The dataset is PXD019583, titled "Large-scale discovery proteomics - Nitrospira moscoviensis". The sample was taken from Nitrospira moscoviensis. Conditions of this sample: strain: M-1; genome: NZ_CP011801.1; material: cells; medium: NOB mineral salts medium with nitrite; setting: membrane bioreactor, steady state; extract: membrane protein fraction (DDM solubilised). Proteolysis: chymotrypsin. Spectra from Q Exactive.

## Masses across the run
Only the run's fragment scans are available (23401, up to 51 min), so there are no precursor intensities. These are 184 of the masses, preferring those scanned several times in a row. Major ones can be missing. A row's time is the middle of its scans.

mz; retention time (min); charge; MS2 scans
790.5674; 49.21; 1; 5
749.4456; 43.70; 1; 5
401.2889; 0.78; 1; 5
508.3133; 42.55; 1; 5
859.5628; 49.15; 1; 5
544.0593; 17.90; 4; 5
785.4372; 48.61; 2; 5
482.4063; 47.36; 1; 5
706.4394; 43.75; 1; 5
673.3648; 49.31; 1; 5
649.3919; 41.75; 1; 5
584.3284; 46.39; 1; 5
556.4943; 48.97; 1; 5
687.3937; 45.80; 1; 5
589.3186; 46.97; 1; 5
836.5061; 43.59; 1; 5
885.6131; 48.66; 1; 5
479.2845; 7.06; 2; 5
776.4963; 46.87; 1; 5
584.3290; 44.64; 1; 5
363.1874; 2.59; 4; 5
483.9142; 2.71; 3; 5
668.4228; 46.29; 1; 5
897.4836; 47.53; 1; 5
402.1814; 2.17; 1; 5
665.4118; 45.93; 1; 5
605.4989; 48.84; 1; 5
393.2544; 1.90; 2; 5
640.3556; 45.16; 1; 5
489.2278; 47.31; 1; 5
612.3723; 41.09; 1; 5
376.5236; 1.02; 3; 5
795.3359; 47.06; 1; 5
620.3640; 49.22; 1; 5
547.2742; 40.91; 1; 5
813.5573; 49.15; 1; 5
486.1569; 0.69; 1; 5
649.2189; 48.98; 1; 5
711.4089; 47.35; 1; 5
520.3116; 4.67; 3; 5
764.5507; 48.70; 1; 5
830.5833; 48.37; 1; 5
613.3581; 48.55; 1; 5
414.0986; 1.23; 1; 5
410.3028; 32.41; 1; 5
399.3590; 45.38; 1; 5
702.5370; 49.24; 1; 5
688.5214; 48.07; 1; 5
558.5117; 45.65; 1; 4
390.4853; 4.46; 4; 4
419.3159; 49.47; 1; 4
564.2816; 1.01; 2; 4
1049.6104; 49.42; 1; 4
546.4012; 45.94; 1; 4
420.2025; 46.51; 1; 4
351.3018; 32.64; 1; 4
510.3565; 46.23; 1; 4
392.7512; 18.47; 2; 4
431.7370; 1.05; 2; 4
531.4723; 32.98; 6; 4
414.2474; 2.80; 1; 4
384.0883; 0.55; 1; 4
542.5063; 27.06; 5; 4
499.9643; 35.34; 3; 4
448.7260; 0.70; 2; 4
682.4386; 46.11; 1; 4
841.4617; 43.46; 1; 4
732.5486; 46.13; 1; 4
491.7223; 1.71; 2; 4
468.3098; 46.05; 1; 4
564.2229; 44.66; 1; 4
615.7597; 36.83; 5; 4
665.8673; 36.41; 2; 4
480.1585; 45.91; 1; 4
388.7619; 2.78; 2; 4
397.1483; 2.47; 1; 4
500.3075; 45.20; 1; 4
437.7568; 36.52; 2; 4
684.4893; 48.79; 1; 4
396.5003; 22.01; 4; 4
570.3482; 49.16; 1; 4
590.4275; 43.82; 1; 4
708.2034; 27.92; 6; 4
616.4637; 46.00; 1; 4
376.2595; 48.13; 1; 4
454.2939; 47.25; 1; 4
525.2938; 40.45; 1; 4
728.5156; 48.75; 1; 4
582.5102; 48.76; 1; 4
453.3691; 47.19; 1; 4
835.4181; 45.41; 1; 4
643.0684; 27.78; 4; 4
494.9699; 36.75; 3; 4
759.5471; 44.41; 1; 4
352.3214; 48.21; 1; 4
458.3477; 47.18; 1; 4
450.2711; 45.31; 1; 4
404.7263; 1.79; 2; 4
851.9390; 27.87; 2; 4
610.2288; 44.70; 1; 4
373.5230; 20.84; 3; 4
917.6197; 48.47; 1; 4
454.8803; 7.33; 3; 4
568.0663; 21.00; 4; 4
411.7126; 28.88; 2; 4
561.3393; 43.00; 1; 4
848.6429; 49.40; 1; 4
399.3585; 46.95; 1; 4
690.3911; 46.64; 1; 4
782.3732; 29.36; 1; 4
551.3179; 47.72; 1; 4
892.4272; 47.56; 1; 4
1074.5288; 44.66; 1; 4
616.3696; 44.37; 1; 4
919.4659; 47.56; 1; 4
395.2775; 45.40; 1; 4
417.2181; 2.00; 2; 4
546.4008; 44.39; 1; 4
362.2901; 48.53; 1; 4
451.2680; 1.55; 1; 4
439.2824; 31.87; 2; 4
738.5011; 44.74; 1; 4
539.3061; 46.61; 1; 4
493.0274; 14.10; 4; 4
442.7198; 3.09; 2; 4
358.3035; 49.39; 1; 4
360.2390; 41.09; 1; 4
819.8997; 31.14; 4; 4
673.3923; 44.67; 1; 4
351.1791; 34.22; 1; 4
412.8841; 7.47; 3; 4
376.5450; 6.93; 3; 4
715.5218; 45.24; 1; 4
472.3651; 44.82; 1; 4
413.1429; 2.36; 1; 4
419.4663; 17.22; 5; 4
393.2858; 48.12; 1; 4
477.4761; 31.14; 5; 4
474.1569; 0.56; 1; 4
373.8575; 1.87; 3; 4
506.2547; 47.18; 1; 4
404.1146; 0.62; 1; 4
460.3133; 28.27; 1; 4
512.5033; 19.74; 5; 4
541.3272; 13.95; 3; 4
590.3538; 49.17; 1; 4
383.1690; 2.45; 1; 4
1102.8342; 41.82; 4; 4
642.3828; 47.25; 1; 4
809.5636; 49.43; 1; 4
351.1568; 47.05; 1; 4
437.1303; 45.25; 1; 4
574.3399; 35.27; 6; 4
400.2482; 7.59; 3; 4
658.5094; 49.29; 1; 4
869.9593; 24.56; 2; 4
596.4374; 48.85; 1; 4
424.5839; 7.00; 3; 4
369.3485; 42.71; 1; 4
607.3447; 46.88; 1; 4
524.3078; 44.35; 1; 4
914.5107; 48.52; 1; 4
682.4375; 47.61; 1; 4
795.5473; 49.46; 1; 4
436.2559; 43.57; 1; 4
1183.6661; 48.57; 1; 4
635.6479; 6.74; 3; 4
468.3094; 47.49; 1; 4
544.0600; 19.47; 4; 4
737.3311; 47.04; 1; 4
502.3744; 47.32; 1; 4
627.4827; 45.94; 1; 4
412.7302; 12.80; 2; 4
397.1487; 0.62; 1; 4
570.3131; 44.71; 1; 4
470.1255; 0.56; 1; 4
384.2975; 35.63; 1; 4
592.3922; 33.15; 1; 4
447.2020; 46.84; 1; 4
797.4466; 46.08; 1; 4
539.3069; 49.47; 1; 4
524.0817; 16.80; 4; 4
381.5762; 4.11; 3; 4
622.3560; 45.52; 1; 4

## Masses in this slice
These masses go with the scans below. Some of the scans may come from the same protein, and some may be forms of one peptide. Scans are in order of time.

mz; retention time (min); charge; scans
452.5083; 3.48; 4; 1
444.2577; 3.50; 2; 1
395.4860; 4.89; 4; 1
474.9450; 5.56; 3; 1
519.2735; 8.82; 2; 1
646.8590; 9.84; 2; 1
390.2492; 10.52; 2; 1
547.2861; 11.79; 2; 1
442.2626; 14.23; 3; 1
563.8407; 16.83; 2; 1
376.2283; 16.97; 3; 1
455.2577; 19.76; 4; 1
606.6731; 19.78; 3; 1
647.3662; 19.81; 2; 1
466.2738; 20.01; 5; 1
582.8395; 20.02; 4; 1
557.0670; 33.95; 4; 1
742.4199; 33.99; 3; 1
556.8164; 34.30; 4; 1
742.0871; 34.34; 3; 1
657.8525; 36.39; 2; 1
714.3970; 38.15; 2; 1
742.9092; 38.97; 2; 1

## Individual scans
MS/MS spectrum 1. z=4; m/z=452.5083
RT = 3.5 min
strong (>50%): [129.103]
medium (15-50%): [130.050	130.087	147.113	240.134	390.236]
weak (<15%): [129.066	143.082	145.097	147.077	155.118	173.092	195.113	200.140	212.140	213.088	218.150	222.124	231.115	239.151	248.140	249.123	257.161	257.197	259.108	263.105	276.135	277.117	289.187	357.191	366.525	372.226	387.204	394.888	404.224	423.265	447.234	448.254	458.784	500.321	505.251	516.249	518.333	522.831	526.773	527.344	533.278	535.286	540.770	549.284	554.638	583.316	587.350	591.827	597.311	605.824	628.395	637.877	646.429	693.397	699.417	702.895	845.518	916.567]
Match: KQFETEKAAQKKTAAK (almost certain)
Ion assignments: 129.103 -> y(1)-H2O+ | 240.134 -> b(2)-NH3+ | 130.087 -> y(1)-NH3+ | 147.113 -> y(1)+ | 390.236 -> y(4)+ | 218.150 -> y(2)+ | 518.333 -> y(5)+ | 458.784 -> y(9)++ | 239.151 -> b(2)-H2O+ | 289.187 -> y(3)+ | 646.429 -> y(6)+ | 522.831 -> y(10)++ | 372.226 -> y(4)-H2O+ | 500.321 -> y(5)-H2O+ | 916.567 -> y(9)+ | 637.877 -> y(12)++ | 516.249 -> b(4)-NH3+ | 200.140 -> y(2)-H2O+ | 145.097 -> y(3)++ | 257.161 -> b(2)+ | 448.254 -> p-NH3++++ | 423.265 -> y(8)++ | 693.397 -> y(13)-H2O++ | 387.204 -> b(3)-NH3+ | 845.518 -> y(8)+ | 533.278 -> b(4)+ | 587.350 -> y(11)++

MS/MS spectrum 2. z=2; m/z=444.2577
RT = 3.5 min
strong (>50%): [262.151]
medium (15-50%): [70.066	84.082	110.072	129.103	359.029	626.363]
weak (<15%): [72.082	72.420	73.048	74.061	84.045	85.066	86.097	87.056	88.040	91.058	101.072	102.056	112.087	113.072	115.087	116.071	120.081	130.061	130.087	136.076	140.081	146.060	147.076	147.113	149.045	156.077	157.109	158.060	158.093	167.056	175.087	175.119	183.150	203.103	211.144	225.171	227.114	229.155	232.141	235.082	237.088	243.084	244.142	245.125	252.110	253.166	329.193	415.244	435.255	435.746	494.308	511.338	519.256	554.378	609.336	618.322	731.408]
Match: RLVAADSR (almost certain)
Ion assignments: 262.151 -> y(2)+ | 626.363 -> b(6)+ | 86.097 -> immonium L/I | 72.082 -> immonium V | 175.119 -> y(1)+ | 112.087 -> immonium R-NH3 | 609.336 -> b(6)-NH3+ | 158.093 -> y(1)-NH3+ | 245.125 -> y(2)-NH3+ | 157.109 -> y(1)-H2O+ | 435.746 -> p-NH3++ | 253.166 -> b(2)-NH3+ | 618.322 -> y(6)+ | 731.408 -> y(7)+ | 435.255 -> p-H2O++ | 511.338 -> b(5)+ | 88.040 -> immonium D | 494.308 -> b(5)-NH3+ | 244.142 -> y(2)-H2O+ | 519.256 -> y(5)+

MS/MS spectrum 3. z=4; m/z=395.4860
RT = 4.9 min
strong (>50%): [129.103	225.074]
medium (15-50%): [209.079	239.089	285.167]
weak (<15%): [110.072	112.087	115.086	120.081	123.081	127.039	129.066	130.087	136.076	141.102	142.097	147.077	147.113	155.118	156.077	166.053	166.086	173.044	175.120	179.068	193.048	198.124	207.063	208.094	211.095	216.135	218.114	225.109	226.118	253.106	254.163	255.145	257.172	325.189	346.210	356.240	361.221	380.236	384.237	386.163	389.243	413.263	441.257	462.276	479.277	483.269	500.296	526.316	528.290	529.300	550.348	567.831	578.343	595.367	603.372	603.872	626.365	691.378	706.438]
Match: RAGVGSKPRPAGVKAGA (almost certain)
Ion assignments: 285.167 -> b(3)+ | 356.240 -> a(4)+ | 462.276 -> y(10)++ | 147.077 -> y(2)+ | 500.296 -> a(6)+ | 528.290 -> b(6)+ | 441.257 -> b(5)+ | 129.066 -> y(2)-H2O+ | 384.237 -> b(4)+ | 257.172 -> a(3)+ | 346.210 -> y(4)+ | 413.263 -> a(5)+ | 567.831 -> b(12)++ | 218.114 -> y(3)+ | 112.087 -> immonium R-NH3

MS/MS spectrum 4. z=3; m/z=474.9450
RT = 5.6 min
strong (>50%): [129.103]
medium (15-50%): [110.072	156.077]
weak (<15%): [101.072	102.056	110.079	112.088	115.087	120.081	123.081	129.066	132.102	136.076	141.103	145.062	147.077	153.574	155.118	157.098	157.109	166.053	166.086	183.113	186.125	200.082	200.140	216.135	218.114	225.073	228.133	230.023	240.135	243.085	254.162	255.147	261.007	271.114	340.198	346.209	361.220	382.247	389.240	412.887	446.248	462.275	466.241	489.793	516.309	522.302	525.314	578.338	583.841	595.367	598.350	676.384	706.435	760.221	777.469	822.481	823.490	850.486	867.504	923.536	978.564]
Against scan 3, this peptide measures about 156.10 Da lighter. Recurring here: that scan's y(2)+, y(3)+, y(4)+ and y(10)++. Moved by the same mass: scan 3's b(3)+ to 129.066 (b(2)+ here), b(4)+ to 228.133 (b(3)+ here).
Match: AGVGSKPRPAGVKAGA (almost certain)
Ion assignments: 598.350 -> y(13)++ | 462.275 -> y(10)++ | 147.077 -> y(2)+ | 129.066 -> b(2)+ | 850.486 -> b(9)+ | 101.072 -> a(2)+ | 923.536 -> y(10)+ | 346.209 -> y(4)+ | 978.564 -> b(11)+ | 228.133 -> b(3)+ | 218.114 -> y(3)+ | 112.088 -> immonium R-NH3 | 200.140 -> a(3)+ | 578.338 -> internal-PRPAGV | 676.384 -> y(15)++

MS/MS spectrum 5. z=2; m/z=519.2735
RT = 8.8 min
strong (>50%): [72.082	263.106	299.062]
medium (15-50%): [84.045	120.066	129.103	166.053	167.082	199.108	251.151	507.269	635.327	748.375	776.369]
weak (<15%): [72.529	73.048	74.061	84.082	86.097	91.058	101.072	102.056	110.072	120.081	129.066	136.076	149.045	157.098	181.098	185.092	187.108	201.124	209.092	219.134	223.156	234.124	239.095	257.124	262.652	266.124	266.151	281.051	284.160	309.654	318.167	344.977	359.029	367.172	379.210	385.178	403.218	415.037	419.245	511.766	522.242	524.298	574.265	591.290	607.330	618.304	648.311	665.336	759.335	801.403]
Match: LHQGAQPSVT (almost certain)
Ion assignments: 72.082 -> immonium V | 635.327 -> b(6)+ | 120.066 -> y(1)+ | 251.151 -> b(2)+ | 507.269 -> b(5)+ | 84.045 -> immonium Q-NH3 | 101.072 -> immonium Q | 110.072 -> immonium H | 86.097 -> immonium L/I | 801.403 -> b(8)-H2O+ | 219.134 -> y(2)+ | 379.210 -> b(3)+ | 74.061 -> immonium T | 266.151 -> internal-PSV-H2O | 403.218 -> y(4)+ | 102.056 -> y(1)-H2O+ | 618.304 -> b(6)-NH3+ | 257.124 -> internal-QGA | 201.124 -> y(2)-H2O+ | 318.167 -> b(6)++ | 284.160 -> internal-PSV | 607.330 -> a(6)+ | 309.654 -> b(6)-NH3++ | 223.156 -> a(2)+

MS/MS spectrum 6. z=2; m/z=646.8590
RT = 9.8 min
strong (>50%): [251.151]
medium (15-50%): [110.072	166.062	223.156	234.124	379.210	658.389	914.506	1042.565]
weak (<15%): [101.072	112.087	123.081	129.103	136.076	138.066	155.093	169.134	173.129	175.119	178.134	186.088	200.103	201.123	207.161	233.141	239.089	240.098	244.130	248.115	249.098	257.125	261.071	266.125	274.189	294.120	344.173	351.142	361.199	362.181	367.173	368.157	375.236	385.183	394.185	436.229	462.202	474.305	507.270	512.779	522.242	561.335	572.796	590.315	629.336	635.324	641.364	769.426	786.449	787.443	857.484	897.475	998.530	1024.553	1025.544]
Against scan 5, the neutral mass is about 255.17 Da heavier. The peaks in common include scan 5's b(2)+, b(3)+, b(5)+ and b(6)+. Moved by the same mass: scan 5's y(1)+ to 375.236 (y(3)+ here), y(2)+ to 474.305 (y(4)+ here), y(4)+ to 658.389 (y(6)+ here).
Match: LHQGAQPSVTVR (almost certain)
Ion assignments: 251.151 -> b(2)+ | 1042.565 -> y(10)+ | 914.506 -> y(9)+ | 110.072 -> immonium H | 658.389 -> y(6)+ | 223.156 -> a(2)+ | 379.210 -> b(3)+ | 175.119 -> y(1)+ | 1025.544 -> y(10)-NH3+ | 266.125 -> internal-HQ | 786.449 -> y(7)+ | 590.315 -> y(11)++ | 1024.553 -> y(10)-H2O+ | 857.484 -> y(8)+ | 257.125 -> internal-QGA | 361.199 -> b(3)-H2O+ | 233.141 -> b(2)-H2O+ | 375.236 -> y(3)+ | 101.072 -> immonium Q | 362.181 -> b(3)-NH3+ | 507.270 -> b(5)+ | 635.324 -> b(6)+ | 641.364 -> y(6)-NH3+ | 512.779 -> y(10)-H2O++ | 769.426 -> y(7)-NH3+ | 385.183 -> internal-QGAQ | 394.185 -> internal-HQGA | 186.088 -> internal-QG | 561.335 -> y(5)+ | 200.103 -> internal-AQ | 436.229 -> b(4)+ | 112.087 -> immonium R-NH3 | 897.475 -> y(9)-NH3+ | 274.189 -> y(2)+ | 201.123 -> internal-VT | 173.129 -> internal-VT-CO | 474.305 -> y(4)+

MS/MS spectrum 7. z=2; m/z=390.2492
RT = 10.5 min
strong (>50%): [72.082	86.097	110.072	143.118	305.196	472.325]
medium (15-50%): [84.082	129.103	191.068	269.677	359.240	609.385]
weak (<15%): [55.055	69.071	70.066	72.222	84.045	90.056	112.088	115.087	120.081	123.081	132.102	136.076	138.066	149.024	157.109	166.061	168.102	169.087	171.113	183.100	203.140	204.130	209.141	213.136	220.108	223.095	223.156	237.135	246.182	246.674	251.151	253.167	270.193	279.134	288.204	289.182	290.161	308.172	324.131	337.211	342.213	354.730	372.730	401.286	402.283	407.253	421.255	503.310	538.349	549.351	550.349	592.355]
Match: AVHLRLA (almost certain)
Ion assignments: 305.196 -> y(5)++ | 110.072 -> immonium H | 143.118 -> a(2)+ | 72.082 -> immonium V | 86.097 -> immonium L/I | 472.325 -> y(4)+ | 609.385 -> y(5)+ | 359.240 -> y(3)+ | 251.151 -> internal-HL | 171.113 -> b(2)+ | 223.156 -> internal-HL-CO | 290.161 -> b(3)-H2O+ | 308.172 -> b(3)+ | 354.730 -> y(6)++ | 237.135 -> internal-VH | 407.253 -> internal-HLR | 90.056 -> y(1)+ | 289.182 -> b(5)++ | 203.140 -> y(2)+ | 270.193 -> internal-LR | 342.213 -> y(3)-NH3+ | 592.355 -> y(5)-NH3+ | 337.211 -> b(6)-NH3++ | 421.255 -> b(4)+ | 209.141 -> internal-VH-CO | 112.088 -> immonium R-NH3

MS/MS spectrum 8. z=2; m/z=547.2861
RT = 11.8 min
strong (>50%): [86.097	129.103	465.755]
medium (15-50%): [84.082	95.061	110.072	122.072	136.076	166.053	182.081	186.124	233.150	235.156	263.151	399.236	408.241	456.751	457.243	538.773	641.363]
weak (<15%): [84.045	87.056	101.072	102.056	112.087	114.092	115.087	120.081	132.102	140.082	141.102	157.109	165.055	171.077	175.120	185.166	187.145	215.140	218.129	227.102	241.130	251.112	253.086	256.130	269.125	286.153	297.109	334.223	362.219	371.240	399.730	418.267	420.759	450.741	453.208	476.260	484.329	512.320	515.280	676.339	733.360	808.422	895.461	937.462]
Match: REIIERDY (almost certain)
Ion assignments: 86.097 -> immonium L/I | 136.076 -> immonium Y | 538.773 -> p-NH3++ | 399.236 -> b(3)+ | 456.751 -> b(7)++ | 641.363 -> b(5)+ | 182.081 -> y(1)+ | 102.056 -> immonium E | 512.320 -> b(4)+ | 84.045 -> immonium E-H2O | 112.087 -> immonium R-NH3 | 269.125 -> b(2)-NH3+ | 453.208 -> y(3)+ | 937.462 -> y(7)+ | 297.109 -> y(2)+ | 808.422 -> y(6)+ | 371.240 -> a(3)+ | 286.153 -> b(2)+ | 895.461 -> b(7)-NH3+

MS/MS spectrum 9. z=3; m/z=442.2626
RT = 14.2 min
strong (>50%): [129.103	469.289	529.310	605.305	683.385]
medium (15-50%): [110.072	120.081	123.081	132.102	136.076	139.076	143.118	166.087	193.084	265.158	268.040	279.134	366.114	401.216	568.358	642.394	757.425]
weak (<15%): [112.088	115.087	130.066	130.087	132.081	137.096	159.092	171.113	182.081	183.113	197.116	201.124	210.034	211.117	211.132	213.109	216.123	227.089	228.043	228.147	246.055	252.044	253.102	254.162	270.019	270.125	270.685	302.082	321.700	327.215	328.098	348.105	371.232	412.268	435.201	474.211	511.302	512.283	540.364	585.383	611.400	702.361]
Match: ARIAGVDLPREK (almost certain)
Ion assignments: 529.310 -> y(4)+ | 683.385 -> b(7)+ | 129.103 -> y(1)-H2O+ | 469.289 -> b(5)+ | 642.394 -> y(5)+ | 757.425 -> y(6)+ | 568.358 -> b(6)+ | 265.158 -> y(4)++ | 540.364 -> a(6)+ | 512.283 -> y(4)-NH3+ | 412.268 -> b(4)+ | 112.088 -> immonium R-NH3 | 321.700 -> y(5)++ | 228.147 -> b(2)+ | 130.087 -> y(1)-NH3+ | 511.302 -> y(4)-H2O+ | 211.117 -> b(2)-NH3+

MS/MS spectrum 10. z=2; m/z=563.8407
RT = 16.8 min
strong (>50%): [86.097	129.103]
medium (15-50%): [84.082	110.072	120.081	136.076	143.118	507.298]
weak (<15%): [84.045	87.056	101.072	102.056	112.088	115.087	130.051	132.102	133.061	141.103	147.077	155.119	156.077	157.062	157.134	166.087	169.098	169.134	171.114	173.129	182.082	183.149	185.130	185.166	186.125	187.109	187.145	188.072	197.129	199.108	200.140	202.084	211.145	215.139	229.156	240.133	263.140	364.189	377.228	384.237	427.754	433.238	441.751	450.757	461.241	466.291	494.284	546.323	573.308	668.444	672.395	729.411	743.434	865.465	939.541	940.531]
Match: GIGRAAAREIL (almost certain)
Ion assignments: 86.097 -> immonium L/I | 143.118 -> a(2)+ | 132.102 -> y(1)+ | 84.045 -> immonium E-H2O | 865.465 -> b(9)-NH3+ | 102.056 -> immonium E | 441.751 -> b(9)++ | 171.114 -> b(2)+ | 200.140 -> a(3)+ | 939.541 -> y(9)-NH3+ | 377.228 -> b(8)++ | 433.238 -> b(9)-NH3++ | 112.088 -> immonium R-NH3 | 384.237 -> b(4)+

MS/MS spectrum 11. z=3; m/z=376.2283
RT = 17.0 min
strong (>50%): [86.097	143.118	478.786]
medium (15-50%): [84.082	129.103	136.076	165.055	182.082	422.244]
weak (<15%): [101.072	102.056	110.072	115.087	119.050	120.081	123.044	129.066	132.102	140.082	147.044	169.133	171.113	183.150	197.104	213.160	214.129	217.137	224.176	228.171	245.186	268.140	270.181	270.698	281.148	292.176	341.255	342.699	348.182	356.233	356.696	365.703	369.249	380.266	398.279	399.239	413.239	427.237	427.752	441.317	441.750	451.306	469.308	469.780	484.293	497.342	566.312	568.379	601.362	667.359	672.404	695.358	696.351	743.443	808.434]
The same neutral mass as scan 10, in a different charge state and at about the same time. Recurring here: that scan's b(2)+, b(9)++ and y(1)+.
Match: GIGRAAAREIL (almost certain)
Ion assignments: 86.097 -> immonium L/I | 143.118 -> a(2)+ | 478.786 -> y(9)++ | 132.102 -> y(1)+ | 441.750 -> b(9)++ | 743.443 -> y(7)+ | 171.113 -> b(2)+ | 399.239 -> internal-REI | 672.404 -> y(6)+ | 102.056 -> immonium E | 214.129 -> internal-GR | 601.362 -> y(5)+ | 245.186 -> y(2)+ | 469.780 -> y(9)-H2O++

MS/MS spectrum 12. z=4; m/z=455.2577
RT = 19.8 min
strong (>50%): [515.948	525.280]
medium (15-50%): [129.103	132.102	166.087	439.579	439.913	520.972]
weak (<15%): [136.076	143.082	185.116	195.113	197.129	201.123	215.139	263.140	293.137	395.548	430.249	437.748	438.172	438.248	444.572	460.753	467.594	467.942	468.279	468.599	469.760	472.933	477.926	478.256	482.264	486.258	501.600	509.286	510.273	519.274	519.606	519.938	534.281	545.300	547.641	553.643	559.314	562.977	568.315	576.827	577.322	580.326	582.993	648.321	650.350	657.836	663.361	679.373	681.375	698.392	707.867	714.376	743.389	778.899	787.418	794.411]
Match: AADSRKARDGRFLEIL (almost certain)
Ion assignments: 525.280 -> b(14)+++ | 132.102 -> y(1)+ | 520.972 -> y(13)+++ | 482.264 -> b(13)+++ | 582.993 -> y(15)+++ | 559.314 -> y(14)+++ | 143.082 -> b(2)+ | 778.899 -> b(14)-NH3++ | 657.836 -> b(12)-NH3++ | 395.548 -> b(11)+++ | 444.572 -> b(12)+++ | 714.376 -> b(13)-NH3++ | 486.258 -> b(9)++ | 787.418 -> b(14)++ | 562.977 -> b(15)+++

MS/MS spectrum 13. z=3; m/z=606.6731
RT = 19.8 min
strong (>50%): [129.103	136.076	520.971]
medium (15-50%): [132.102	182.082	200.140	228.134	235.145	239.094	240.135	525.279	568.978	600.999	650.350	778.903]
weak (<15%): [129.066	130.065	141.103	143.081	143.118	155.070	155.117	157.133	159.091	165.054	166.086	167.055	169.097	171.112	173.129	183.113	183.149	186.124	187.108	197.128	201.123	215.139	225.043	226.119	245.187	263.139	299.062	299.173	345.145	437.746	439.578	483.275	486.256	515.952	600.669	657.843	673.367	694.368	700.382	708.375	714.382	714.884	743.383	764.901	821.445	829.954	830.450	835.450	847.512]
Same neutral mass as scan 12, at another charge and at about the same time. Recurring here: scan 12's b(2)+, b(9)++, y(1)+ and y(13)+++.
Match: AADSRKARDGRFLEIL (more likely than not)
Ion assignments: 520.971 -> y(13)+++ | 778.903 -> b(14)-NH3++ | 132.102 -> y(1)+ | 600.999 -> p-NH3+++ | 847.512 -> y(7)+ | 345.145 -> b(4)+ | 830.450 -> y(14)-NH3++ M+1 | 143.081 -> b(2)+ | 829.954 -> y(14)-NH3++ | 700.382 -> b(7)+ | 600.669 -> p-H2O+++ | 835.450 -> b(15)-NH3++ | 714.884 -> b(13)-NH3++ M+1 | 486.256 -> b(9)++ | 714.382 -> b(13)-NH3++ | 657.843 -> b(12)-NH3++ | 245.187 -> y(2)+

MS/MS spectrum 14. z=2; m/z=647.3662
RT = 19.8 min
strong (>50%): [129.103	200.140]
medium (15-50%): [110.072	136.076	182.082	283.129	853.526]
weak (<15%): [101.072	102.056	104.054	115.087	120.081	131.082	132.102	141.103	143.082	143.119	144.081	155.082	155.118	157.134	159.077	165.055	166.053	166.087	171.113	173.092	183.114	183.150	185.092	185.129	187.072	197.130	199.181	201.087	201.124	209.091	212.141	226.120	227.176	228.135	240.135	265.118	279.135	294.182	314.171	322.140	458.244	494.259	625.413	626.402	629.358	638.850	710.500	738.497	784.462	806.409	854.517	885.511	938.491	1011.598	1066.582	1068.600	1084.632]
Match: NIKRLIDTGTY (highly likely)
Ion assignments: 200.140 -> a(2)+ | 182.082 -> y(1)+ | 136.076 -> immonium Y | 853.526 -> b(7)+ | 283.129 -> y(2)+ | 228.135 -> b(2)+ | 1011.598 -> b(9)+ | 265.118 -> y(2)-H2O+ | 322.140 -> y(3)-H2O+ | 1066.582 -> y(9)+ | 738.497 -> b(6)+ | 710.500 -> a(6)+ | 625.413 -> b(5)+ | 638.850 -> p-NH3++ | 938.491 -> y(8)+

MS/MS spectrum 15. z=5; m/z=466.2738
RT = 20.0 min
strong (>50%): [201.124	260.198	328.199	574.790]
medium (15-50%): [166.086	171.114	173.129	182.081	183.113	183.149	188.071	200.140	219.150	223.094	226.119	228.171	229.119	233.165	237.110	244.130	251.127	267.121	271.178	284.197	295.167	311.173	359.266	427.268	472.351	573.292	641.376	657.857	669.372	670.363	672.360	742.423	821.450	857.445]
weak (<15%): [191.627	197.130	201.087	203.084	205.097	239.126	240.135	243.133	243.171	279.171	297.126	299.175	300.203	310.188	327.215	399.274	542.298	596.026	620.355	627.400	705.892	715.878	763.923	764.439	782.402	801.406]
Match: KAAGVDGSVRVKDLSEDKIVKL (highly likely)
Ion assignments: 328.199 -> b(4)+ | 260.198 -> y(2)+ | 427.268 -> b(5)+ | 311.173 -> b(4)-NH3+ | 200.140 -> b(2)+ | 226.119 -> internal-GSV-H2O | 183.113 -> b(2)-NH3+ | 359.266 -> y(3)+ | 742.423 -> b(15)++ | 271.178 -> b(3)+ | 244.130 -> internal-GSV | 472.351 -> y(4)+ | 299.175 -> internal-AAGV | 399.274 -> a(5)+ | 243.171 -> y(2)-NH3+ | 542.298 -> b(6)+ | 310.188 -> b(4)-H2O+ | 300.203 -> a(4)+ | 596.026 -> y(16)+++

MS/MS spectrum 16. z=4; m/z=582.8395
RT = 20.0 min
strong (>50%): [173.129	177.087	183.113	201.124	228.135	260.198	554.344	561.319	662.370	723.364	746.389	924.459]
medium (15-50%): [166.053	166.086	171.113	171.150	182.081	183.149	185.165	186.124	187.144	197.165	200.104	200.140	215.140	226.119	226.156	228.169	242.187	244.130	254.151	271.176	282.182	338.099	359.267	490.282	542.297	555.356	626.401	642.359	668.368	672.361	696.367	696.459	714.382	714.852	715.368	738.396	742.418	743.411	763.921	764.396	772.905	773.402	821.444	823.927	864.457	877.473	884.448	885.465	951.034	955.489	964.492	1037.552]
Match: KAAGVDGSVRVKDLSEDKIVKL via the M+1 peak (highly likely)
Ion assignments: 183.113 -> b(2)-NH3+ | 260.198 -> y(2)+ | 228.135 -> internal-AGV | 200.104 -> internal-AAG | 642.359 -> b(13)++ | 742.418 -> b(15)++ | 226.119 -> internal-GSV-H2O | 271.176 -> b(3)+ | 359.267 -> y(3)+ | 200.140 -> b(2)+ | 951.034 -> y(17)++ | 542.297 -> b(6)+ | 228.169 -> y(4)-NH3++ | 244.130 -> internal-GSV | 864.457 -> b(17)++ | 254.151 -> b(3)-NH3+ | 242.187 -> y(2)-H2O+

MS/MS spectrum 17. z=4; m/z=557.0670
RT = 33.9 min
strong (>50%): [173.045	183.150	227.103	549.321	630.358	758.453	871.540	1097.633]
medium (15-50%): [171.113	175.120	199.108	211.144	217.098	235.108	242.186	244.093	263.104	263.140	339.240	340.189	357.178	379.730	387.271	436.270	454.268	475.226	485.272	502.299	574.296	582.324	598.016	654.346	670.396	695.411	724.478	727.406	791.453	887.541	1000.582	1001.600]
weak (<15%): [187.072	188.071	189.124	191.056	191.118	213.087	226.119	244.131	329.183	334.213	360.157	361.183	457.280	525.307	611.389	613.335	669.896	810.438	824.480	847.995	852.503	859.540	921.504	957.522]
Match: GIFDPLKDAGLPELKQDRVL via the M+1 peak (almost certain)
Ion assignments: 1097.633 -> y(9)+ | 630.358 -> y(5)+ | 549.321 -> y(9)++ | 183.150 -> internal-PL-CO | 758.453 -> y(6)+ | 227.103 -> internal-PE | 871.540 -> y(7)+ | 171.113 -> b(2)+ | 791.453 -> y(14)++ | 244.093 -> internal-QD | 485.272 -> y(13)+++ | 387.271 -> y(3)+ | 235.108 -> internal-FD-CO | 199.108 -> internal-PE-CO | 211.144 -> internal-PL | 502.299 -> y(4)+ | 598.016 -> y(16)+++ | 263.104 -> internal-FD | 1000.582 -> y(8)+ | 436.270 -> y(7)++ | 454.268 -> internal-DPLK | 727.406 -> y(13)++ | 242.186 -> internal-LK | 339.240 -> internal-PLK | 340.189 -> internal-LPE | 582.324 -> internal-PLKDAG | 357.178 -> internal-DAGL | 379.730 -> y(6)++ | 670.396 -> y(12)++ M+1 | 244.131 -> internal-KD | 525.307 -> internal-PLKDA | 669.896 -> y(12)++ | 847.995 -> y(15)++ | 613.335 -> b(17)+++ | 213.087 -> internal-DP | 360.157 -> internal-FDP | 187.072 -> internal-DA

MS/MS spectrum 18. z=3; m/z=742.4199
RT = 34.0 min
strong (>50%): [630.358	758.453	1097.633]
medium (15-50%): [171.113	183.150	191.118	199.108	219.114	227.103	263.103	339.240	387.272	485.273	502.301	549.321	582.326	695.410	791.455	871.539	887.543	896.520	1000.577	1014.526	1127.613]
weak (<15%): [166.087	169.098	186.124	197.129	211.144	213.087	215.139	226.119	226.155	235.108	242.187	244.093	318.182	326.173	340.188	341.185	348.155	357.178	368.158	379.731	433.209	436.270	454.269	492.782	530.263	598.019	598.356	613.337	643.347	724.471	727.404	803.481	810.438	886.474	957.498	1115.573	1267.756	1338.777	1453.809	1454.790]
Match: GIFDPLKDAGLPELKQDRVL via the M+1 peak (almost certain)
Ion assignments: 1097.633 -> y(9)+ | 630.358 -> y(5)+ | 758.453 -> y(6)+ | 549.321 -> y(9)++ | 227.103 -> internal-PE | 871.539 -> y(7)+ | 387.272 -> y(3)+ | 171.113 -> b(2)+ | 1014.526 -> b(10)+ | 485.273 -> y(4)-NH3+ | 199.108 -> internal-PE-CO | 183.150 -> internal-PL-CO | 1000.577 -> y(8)+ | 582.326 -> internal-PLKDAG | 896.520 -> y(16)++ | 1127.613 -> b(11)+ | 791.455 -> y(14)++ | 263.103 -> internal-FD | 502.301 -> y(4)+ | 339.240 -> internal-PLK | 244.093 -> internal-QD | 1453.809 -> y(13)+ | 436.270 -> y(7)++ | 340.188 -> internal-LPE | 211.144 -> internal-PL | 454.269 -> internal-DPLK | 242.187 -> internal-LK | 379.731 -> y(6)++ | 1338.777 -> y(12)+ | 357.178 -> internal-DAGL | 957.498 -> b(9)+ | 886.474 -> b(8)+ | 613.337 -> y(5)-NH3+ | 235.108 -> internal-FD-CO | 326.173 -> internal-DPL | 530.263 -> b(5)+ | 213.087 -> internal-DP | 727.404 -> y(13)++ | 318.182 -> b(3)+ | 643.347 -> b(6)+ | 433.209 -> b(4)+

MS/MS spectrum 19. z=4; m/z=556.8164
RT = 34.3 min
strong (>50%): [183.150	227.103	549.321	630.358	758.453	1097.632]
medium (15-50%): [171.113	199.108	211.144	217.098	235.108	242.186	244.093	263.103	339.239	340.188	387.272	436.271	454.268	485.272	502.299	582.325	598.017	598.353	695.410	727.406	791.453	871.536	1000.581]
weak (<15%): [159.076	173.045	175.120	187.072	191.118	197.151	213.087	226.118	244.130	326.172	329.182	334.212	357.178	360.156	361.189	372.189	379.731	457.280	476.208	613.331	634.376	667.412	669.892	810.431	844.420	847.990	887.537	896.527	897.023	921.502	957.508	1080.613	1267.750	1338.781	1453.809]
Match: GIFDPLKDAGLPELKQDRVL (almost certain)
Ion assignments: 1097.632 -> y(9)+ | 630.358 -> y(5)+ | 549.321 -> y(9)++ | 183.150 -> internal-PL-CO | 758.453 -> y(6)+ | 227.103 -> internal-PE | 871.536 -> y(7)+ | 171.113 -> b(2)+ | 244.093 -> internal-QD | 387.272 -> y(3)+ | 791.453 -> y(14)++ | 485.272 -> y(13)+++ | 235.108 -> internal-FD-CO | 199.108 -> internal-PE-CO | 598.353 -> y(16)+++ M+1 | 211.144 -> internal-PL | 727.406 -> y(13)++ | 502.299 -> y(4)+ | 263.103 -> internal-FD | 598.017 -> y(16)+++ | 242.186 -> internal-LK | 436.271 -> y(7)++ | 1000.581 -> y(8)+ | 454.268 -> internal-DPLK | 339.239 -> internal-PLK | 582.325 -> internal-PLKDAG | 340.188 -> internal-LPE | 669.892 -> y(12)++ | 357.178 -> internal-DAGL | 379.731 -> y(6)++ | 360.156 -> internal-FDP | 244.130 -> internal-KD | 957.508 -> b(9)+ | 847.990 -> y(15)++ | 897.023 -> y(16)++ M+1 | 213.087 -> internal-DP | 326.172 -> internal-DPL | 634.376 -> y(11)++ | 1267.750 -> y(11)+ | 613.331 -> b(17)+++ | 1453.809 -> y(13)+ | 187.072 -> internal-DA | 159.076 -> internal-DA-CO | 1080.613 -> y(9)-NH3+ | 1338.781 -> y(12)+ | 896.527 -> y(16)++ | 372.189 -> internal-KQD

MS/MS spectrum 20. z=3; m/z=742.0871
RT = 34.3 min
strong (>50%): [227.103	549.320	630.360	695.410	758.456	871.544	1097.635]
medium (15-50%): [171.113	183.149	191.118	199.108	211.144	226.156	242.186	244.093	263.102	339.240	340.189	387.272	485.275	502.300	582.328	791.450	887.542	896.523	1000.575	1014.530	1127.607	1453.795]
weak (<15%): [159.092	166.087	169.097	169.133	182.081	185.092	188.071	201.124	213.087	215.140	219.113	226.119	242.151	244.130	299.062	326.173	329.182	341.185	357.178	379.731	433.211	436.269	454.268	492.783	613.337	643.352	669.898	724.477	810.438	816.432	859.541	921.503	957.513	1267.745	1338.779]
The same neutral mass as scan 19, at another charge and at about the same time. Shared peaks include scan 19's y(9)+, y(9)++, y(11)+, y(12)+, y(12)++, y(13)+, y(14)++ and y(16)++.
Match: GIFDPLKDAGLPELKQDRVL (almost certain)
Ion assignments: 1097.635 -> y(9)+ | 630.360 -> y(5)+ | 227.103 -> internal-PE | 758.456 -> y(6)+ | 549.320 -> y(9)++ | 871.544 -> y(7)+ | 171.113 -> b(2)+ | 387.272 -> y(3)+ | 485.275 -> y(4)-NH3+ | 1014.530 -> b(10)+ | 199.108 -> internal-PE-CO | 183.149 -> internal-PL-CO | 1000.575 -> y(8)+ | 582.328 -> internal-PLKDAG | 502.300 -> y(4)+ | 263.102 -> internal-FD | 1127.607 -> b(11)+ | 896.523 -> y(16)++ | 339.240 -> internal-PLK | 340.189 -> internal-LPE | 211.144 -> internal-PL | 791.450 -> y(14)++ | 244.093 -> internal-QD | 1453.795 -> y(13)+ | 242.186 -> internal-LK | 436.269 -> y(7)++ | 454.268 -> internal-DPLK | 1267.745 -> y(11)+ | 957.513 -> b(9)+ | 379.731 -> y(6)++ | 1338.779 -> y(12)+ | 185.092 -> internal-DP-CO | 244.130 -> internal-KD | 643.352 -> b(6)+ | 326.173 -> internal-DPL | 357.178 -> internal-DAGL | 213.087 -> internal-DP | 669.898 -> y(12)++ | 242.151 -> internal-AGL | 613.337 -> y(5)-NH3+ | 433.211 -> b(4)+

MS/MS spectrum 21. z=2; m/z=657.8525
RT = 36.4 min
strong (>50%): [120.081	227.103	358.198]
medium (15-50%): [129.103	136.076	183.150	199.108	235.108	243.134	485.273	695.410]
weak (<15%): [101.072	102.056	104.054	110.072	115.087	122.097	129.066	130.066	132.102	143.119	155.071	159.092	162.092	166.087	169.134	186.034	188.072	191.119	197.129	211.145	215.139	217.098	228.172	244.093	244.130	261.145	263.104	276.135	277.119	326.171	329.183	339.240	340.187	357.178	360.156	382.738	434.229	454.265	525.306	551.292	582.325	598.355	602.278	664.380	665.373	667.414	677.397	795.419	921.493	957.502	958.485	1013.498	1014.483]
Match: FDPLKDAGLPEL (more likely than not)
Ion assignments: 358.198 -> y(3)+ | 120.081 -> immonium F | 243.134 -> y(2)-H2O+ | 235.108 -> a(2)+ | 132.102 -> y(1)+ | 357.178 -> internal-DAGL | 244.093 -> internal-DAG | 340.187 -> y(3)-H2O+ | 263.104 -> b(2)+ | 339.240 -> internal-PLK | 957.502 -> b(9)+ | 261.145 -> y(2)+ | 360.156 -> b(3)+ | 102.056 -> immonium E | 582.325 -> internal-PLKDAG | 454.265 -> internal-DPLK | 326.171 -> internal-DPL | 525.306 -> internal-PLKDA

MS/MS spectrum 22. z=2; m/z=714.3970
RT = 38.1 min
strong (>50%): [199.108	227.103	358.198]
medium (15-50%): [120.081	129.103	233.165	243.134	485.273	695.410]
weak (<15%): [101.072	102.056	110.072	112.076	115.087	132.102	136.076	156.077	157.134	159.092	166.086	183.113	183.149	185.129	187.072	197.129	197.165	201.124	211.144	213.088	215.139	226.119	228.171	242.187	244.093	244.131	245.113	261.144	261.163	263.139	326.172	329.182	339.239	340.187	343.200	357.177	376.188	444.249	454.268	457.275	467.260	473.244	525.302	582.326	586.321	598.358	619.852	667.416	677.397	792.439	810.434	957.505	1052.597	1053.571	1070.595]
Match: IFDPLKDAGLPEL (almost certain)
Ion assignments: 358.198 -> y(3)+ | 120.081 -> immonium F | 243.134 -> y(2)-H2O+ | 233.165 -> a(2)+ | 132.102 -> y(1)+ | 357.177 -> internal-DAGL | 340.187 -> y(3)-H2O+ | 376.188 -> b(3)+ | 454.268 -> internal-DPLK | 244.093 -> internal-DAG | 582.326 -> internal-PLKDAG | 957.505 -> b(9)+ | 1070.595 -> b(10)+ | 261.144 -> y(2)+ | 326.172 -> internal-DPL | 339.239 -> internal-PLK | 102.056 -> immonium E | 261.163 -> b(2)+ | 473.244 -> b(4)+ | 1052.597 -> y(10)+ | 586.321 -> b(5)+ | 1053.571 -> b(10)-NH3+ | 525.302 -> internal-PLKDA

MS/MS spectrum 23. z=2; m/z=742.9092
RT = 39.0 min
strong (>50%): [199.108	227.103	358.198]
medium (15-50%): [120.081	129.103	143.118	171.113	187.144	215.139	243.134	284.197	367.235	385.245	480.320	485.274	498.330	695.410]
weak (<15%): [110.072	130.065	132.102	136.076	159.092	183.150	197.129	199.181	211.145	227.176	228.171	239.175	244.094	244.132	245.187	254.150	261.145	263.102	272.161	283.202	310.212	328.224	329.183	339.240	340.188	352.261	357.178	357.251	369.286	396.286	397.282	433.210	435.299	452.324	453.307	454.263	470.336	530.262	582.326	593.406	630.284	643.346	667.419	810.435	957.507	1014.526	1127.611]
Compared with scan 22, the neutral mass is about 57.02 Da heavier. Shared peaks include that scan's y(1)+, y(2)+ and y(3)+. Shifted by that mass: that scan's b(3)+ to 433.210 (b(4)+ here), b(4)+ to 530.262 (b(5)+ here), b(5)+ to 643.346 (b(6)+ here), b(9)+ to 1014.526 (b(10)+ here), b(10)+ to 1127.611 (b(11)+ here).
Match: GIFDPLKDAGLPEL (almost certain)
Ion assignments: 358.198 -> y(3)+ | 120.081 -> immonium F | 143.118 -> a(2)+ | 243.134 -> y(2)-H2O+ | 171.113 -> b(2)+ | 339.240 -> internal-PLK | 1127.611 -> b(11)+ | 261.145 -> y(2)+ | 340.188 -> y(3)-H2O+ | 1014.526 -> b(10)+ | 582.326 -> internal-PLKDAG | 132.102 -> y(1)+ | 357.178 -> internal-DAGL | 244.094 -> internal-DAG | 957.507 -> b(9)+ | 530.262 -> b(5)+ | 643.346 -> b(6)+ | 433.210 -> b(4)+

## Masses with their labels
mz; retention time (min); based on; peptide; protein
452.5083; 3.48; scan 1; KQFETEKAAQKKTAAK; rpsP
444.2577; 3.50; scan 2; RLVAADSR; rpsP
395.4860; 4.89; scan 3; RAGVGSKPRPAGVKAGA; rpsM
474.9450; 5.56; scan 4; AGVGSKPRPAGVKAGA; rpsM
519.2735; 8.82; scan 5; LHQGAQPSVT; rpsP
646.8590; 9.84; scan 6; LHQGAQPSVTVR; rpsP
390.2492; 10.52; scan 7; AVHLRLA; rpsP
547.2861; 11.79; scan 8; REIIERDY; rpsM
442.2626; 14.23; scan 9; ARIAGVDLPREK; rpsM
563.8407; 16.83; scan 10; GIGRAAAREIL; rpsM
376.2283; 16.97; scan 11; GIGRAAAREIL; rpsM
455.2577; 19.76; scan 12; AADSRKARDGRFLEIL; rpsP
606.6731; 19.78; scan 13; AADSRKARDGRFLEIL (uncertain); rpsP, if the peptide is right
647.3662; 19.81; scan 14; NIKRLIDTGTY; rpsM
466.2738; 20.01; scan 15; KAAGVDGSVRVKDLSEDKIVKL; rpsM
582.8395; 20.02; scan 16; KAAGVDGSVRVKDLSEDKIVKL via the M+1 peak; rpsM
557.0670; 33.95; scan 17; GIFDPLKDAGLPELKQDRVL via the M+1 peak; rpsP
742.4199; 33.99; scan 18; GIFDPLKDAGLPELKQDRVL via the M+1 peak; rpsP
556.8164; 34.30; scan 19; GIFDPLKDAGLPELKQDRVL; rpsP
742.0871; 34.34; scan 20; GIFDPLKDAGLPELKQDRVL; rpsP
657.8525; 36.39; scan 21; FDPLKDAGLPEL (uncertain); rpsP, if the peptide is right
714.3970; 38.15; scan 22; IFDPLKDAGLPEL; rpsP
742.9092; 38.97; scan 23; GIFDPLKDAGLPEL; rpsP

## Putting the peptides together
- Scans 1, 2, 5, 6, 7, 12, 17, 18, 19, 20, 22 and 23: 9 peptides of Small ribosomal subunit protein bS16 (rpsP, A0A0K2GGK0). These scans cover residues 2-8, 19-57, 60-71 and 81-96 of its 96 residues. Scans 13 and 21 may belong here too.
- Scans 3, 4, 8, 9, 10, 11, 14, 15 and 16: 7 peptides of Small ribosomal subunit protein uS13 (rpsM, A0A0K2G9N0). These scans cover residues 2-13, 24-64, 77-87 and 114-130 of its 130 residues.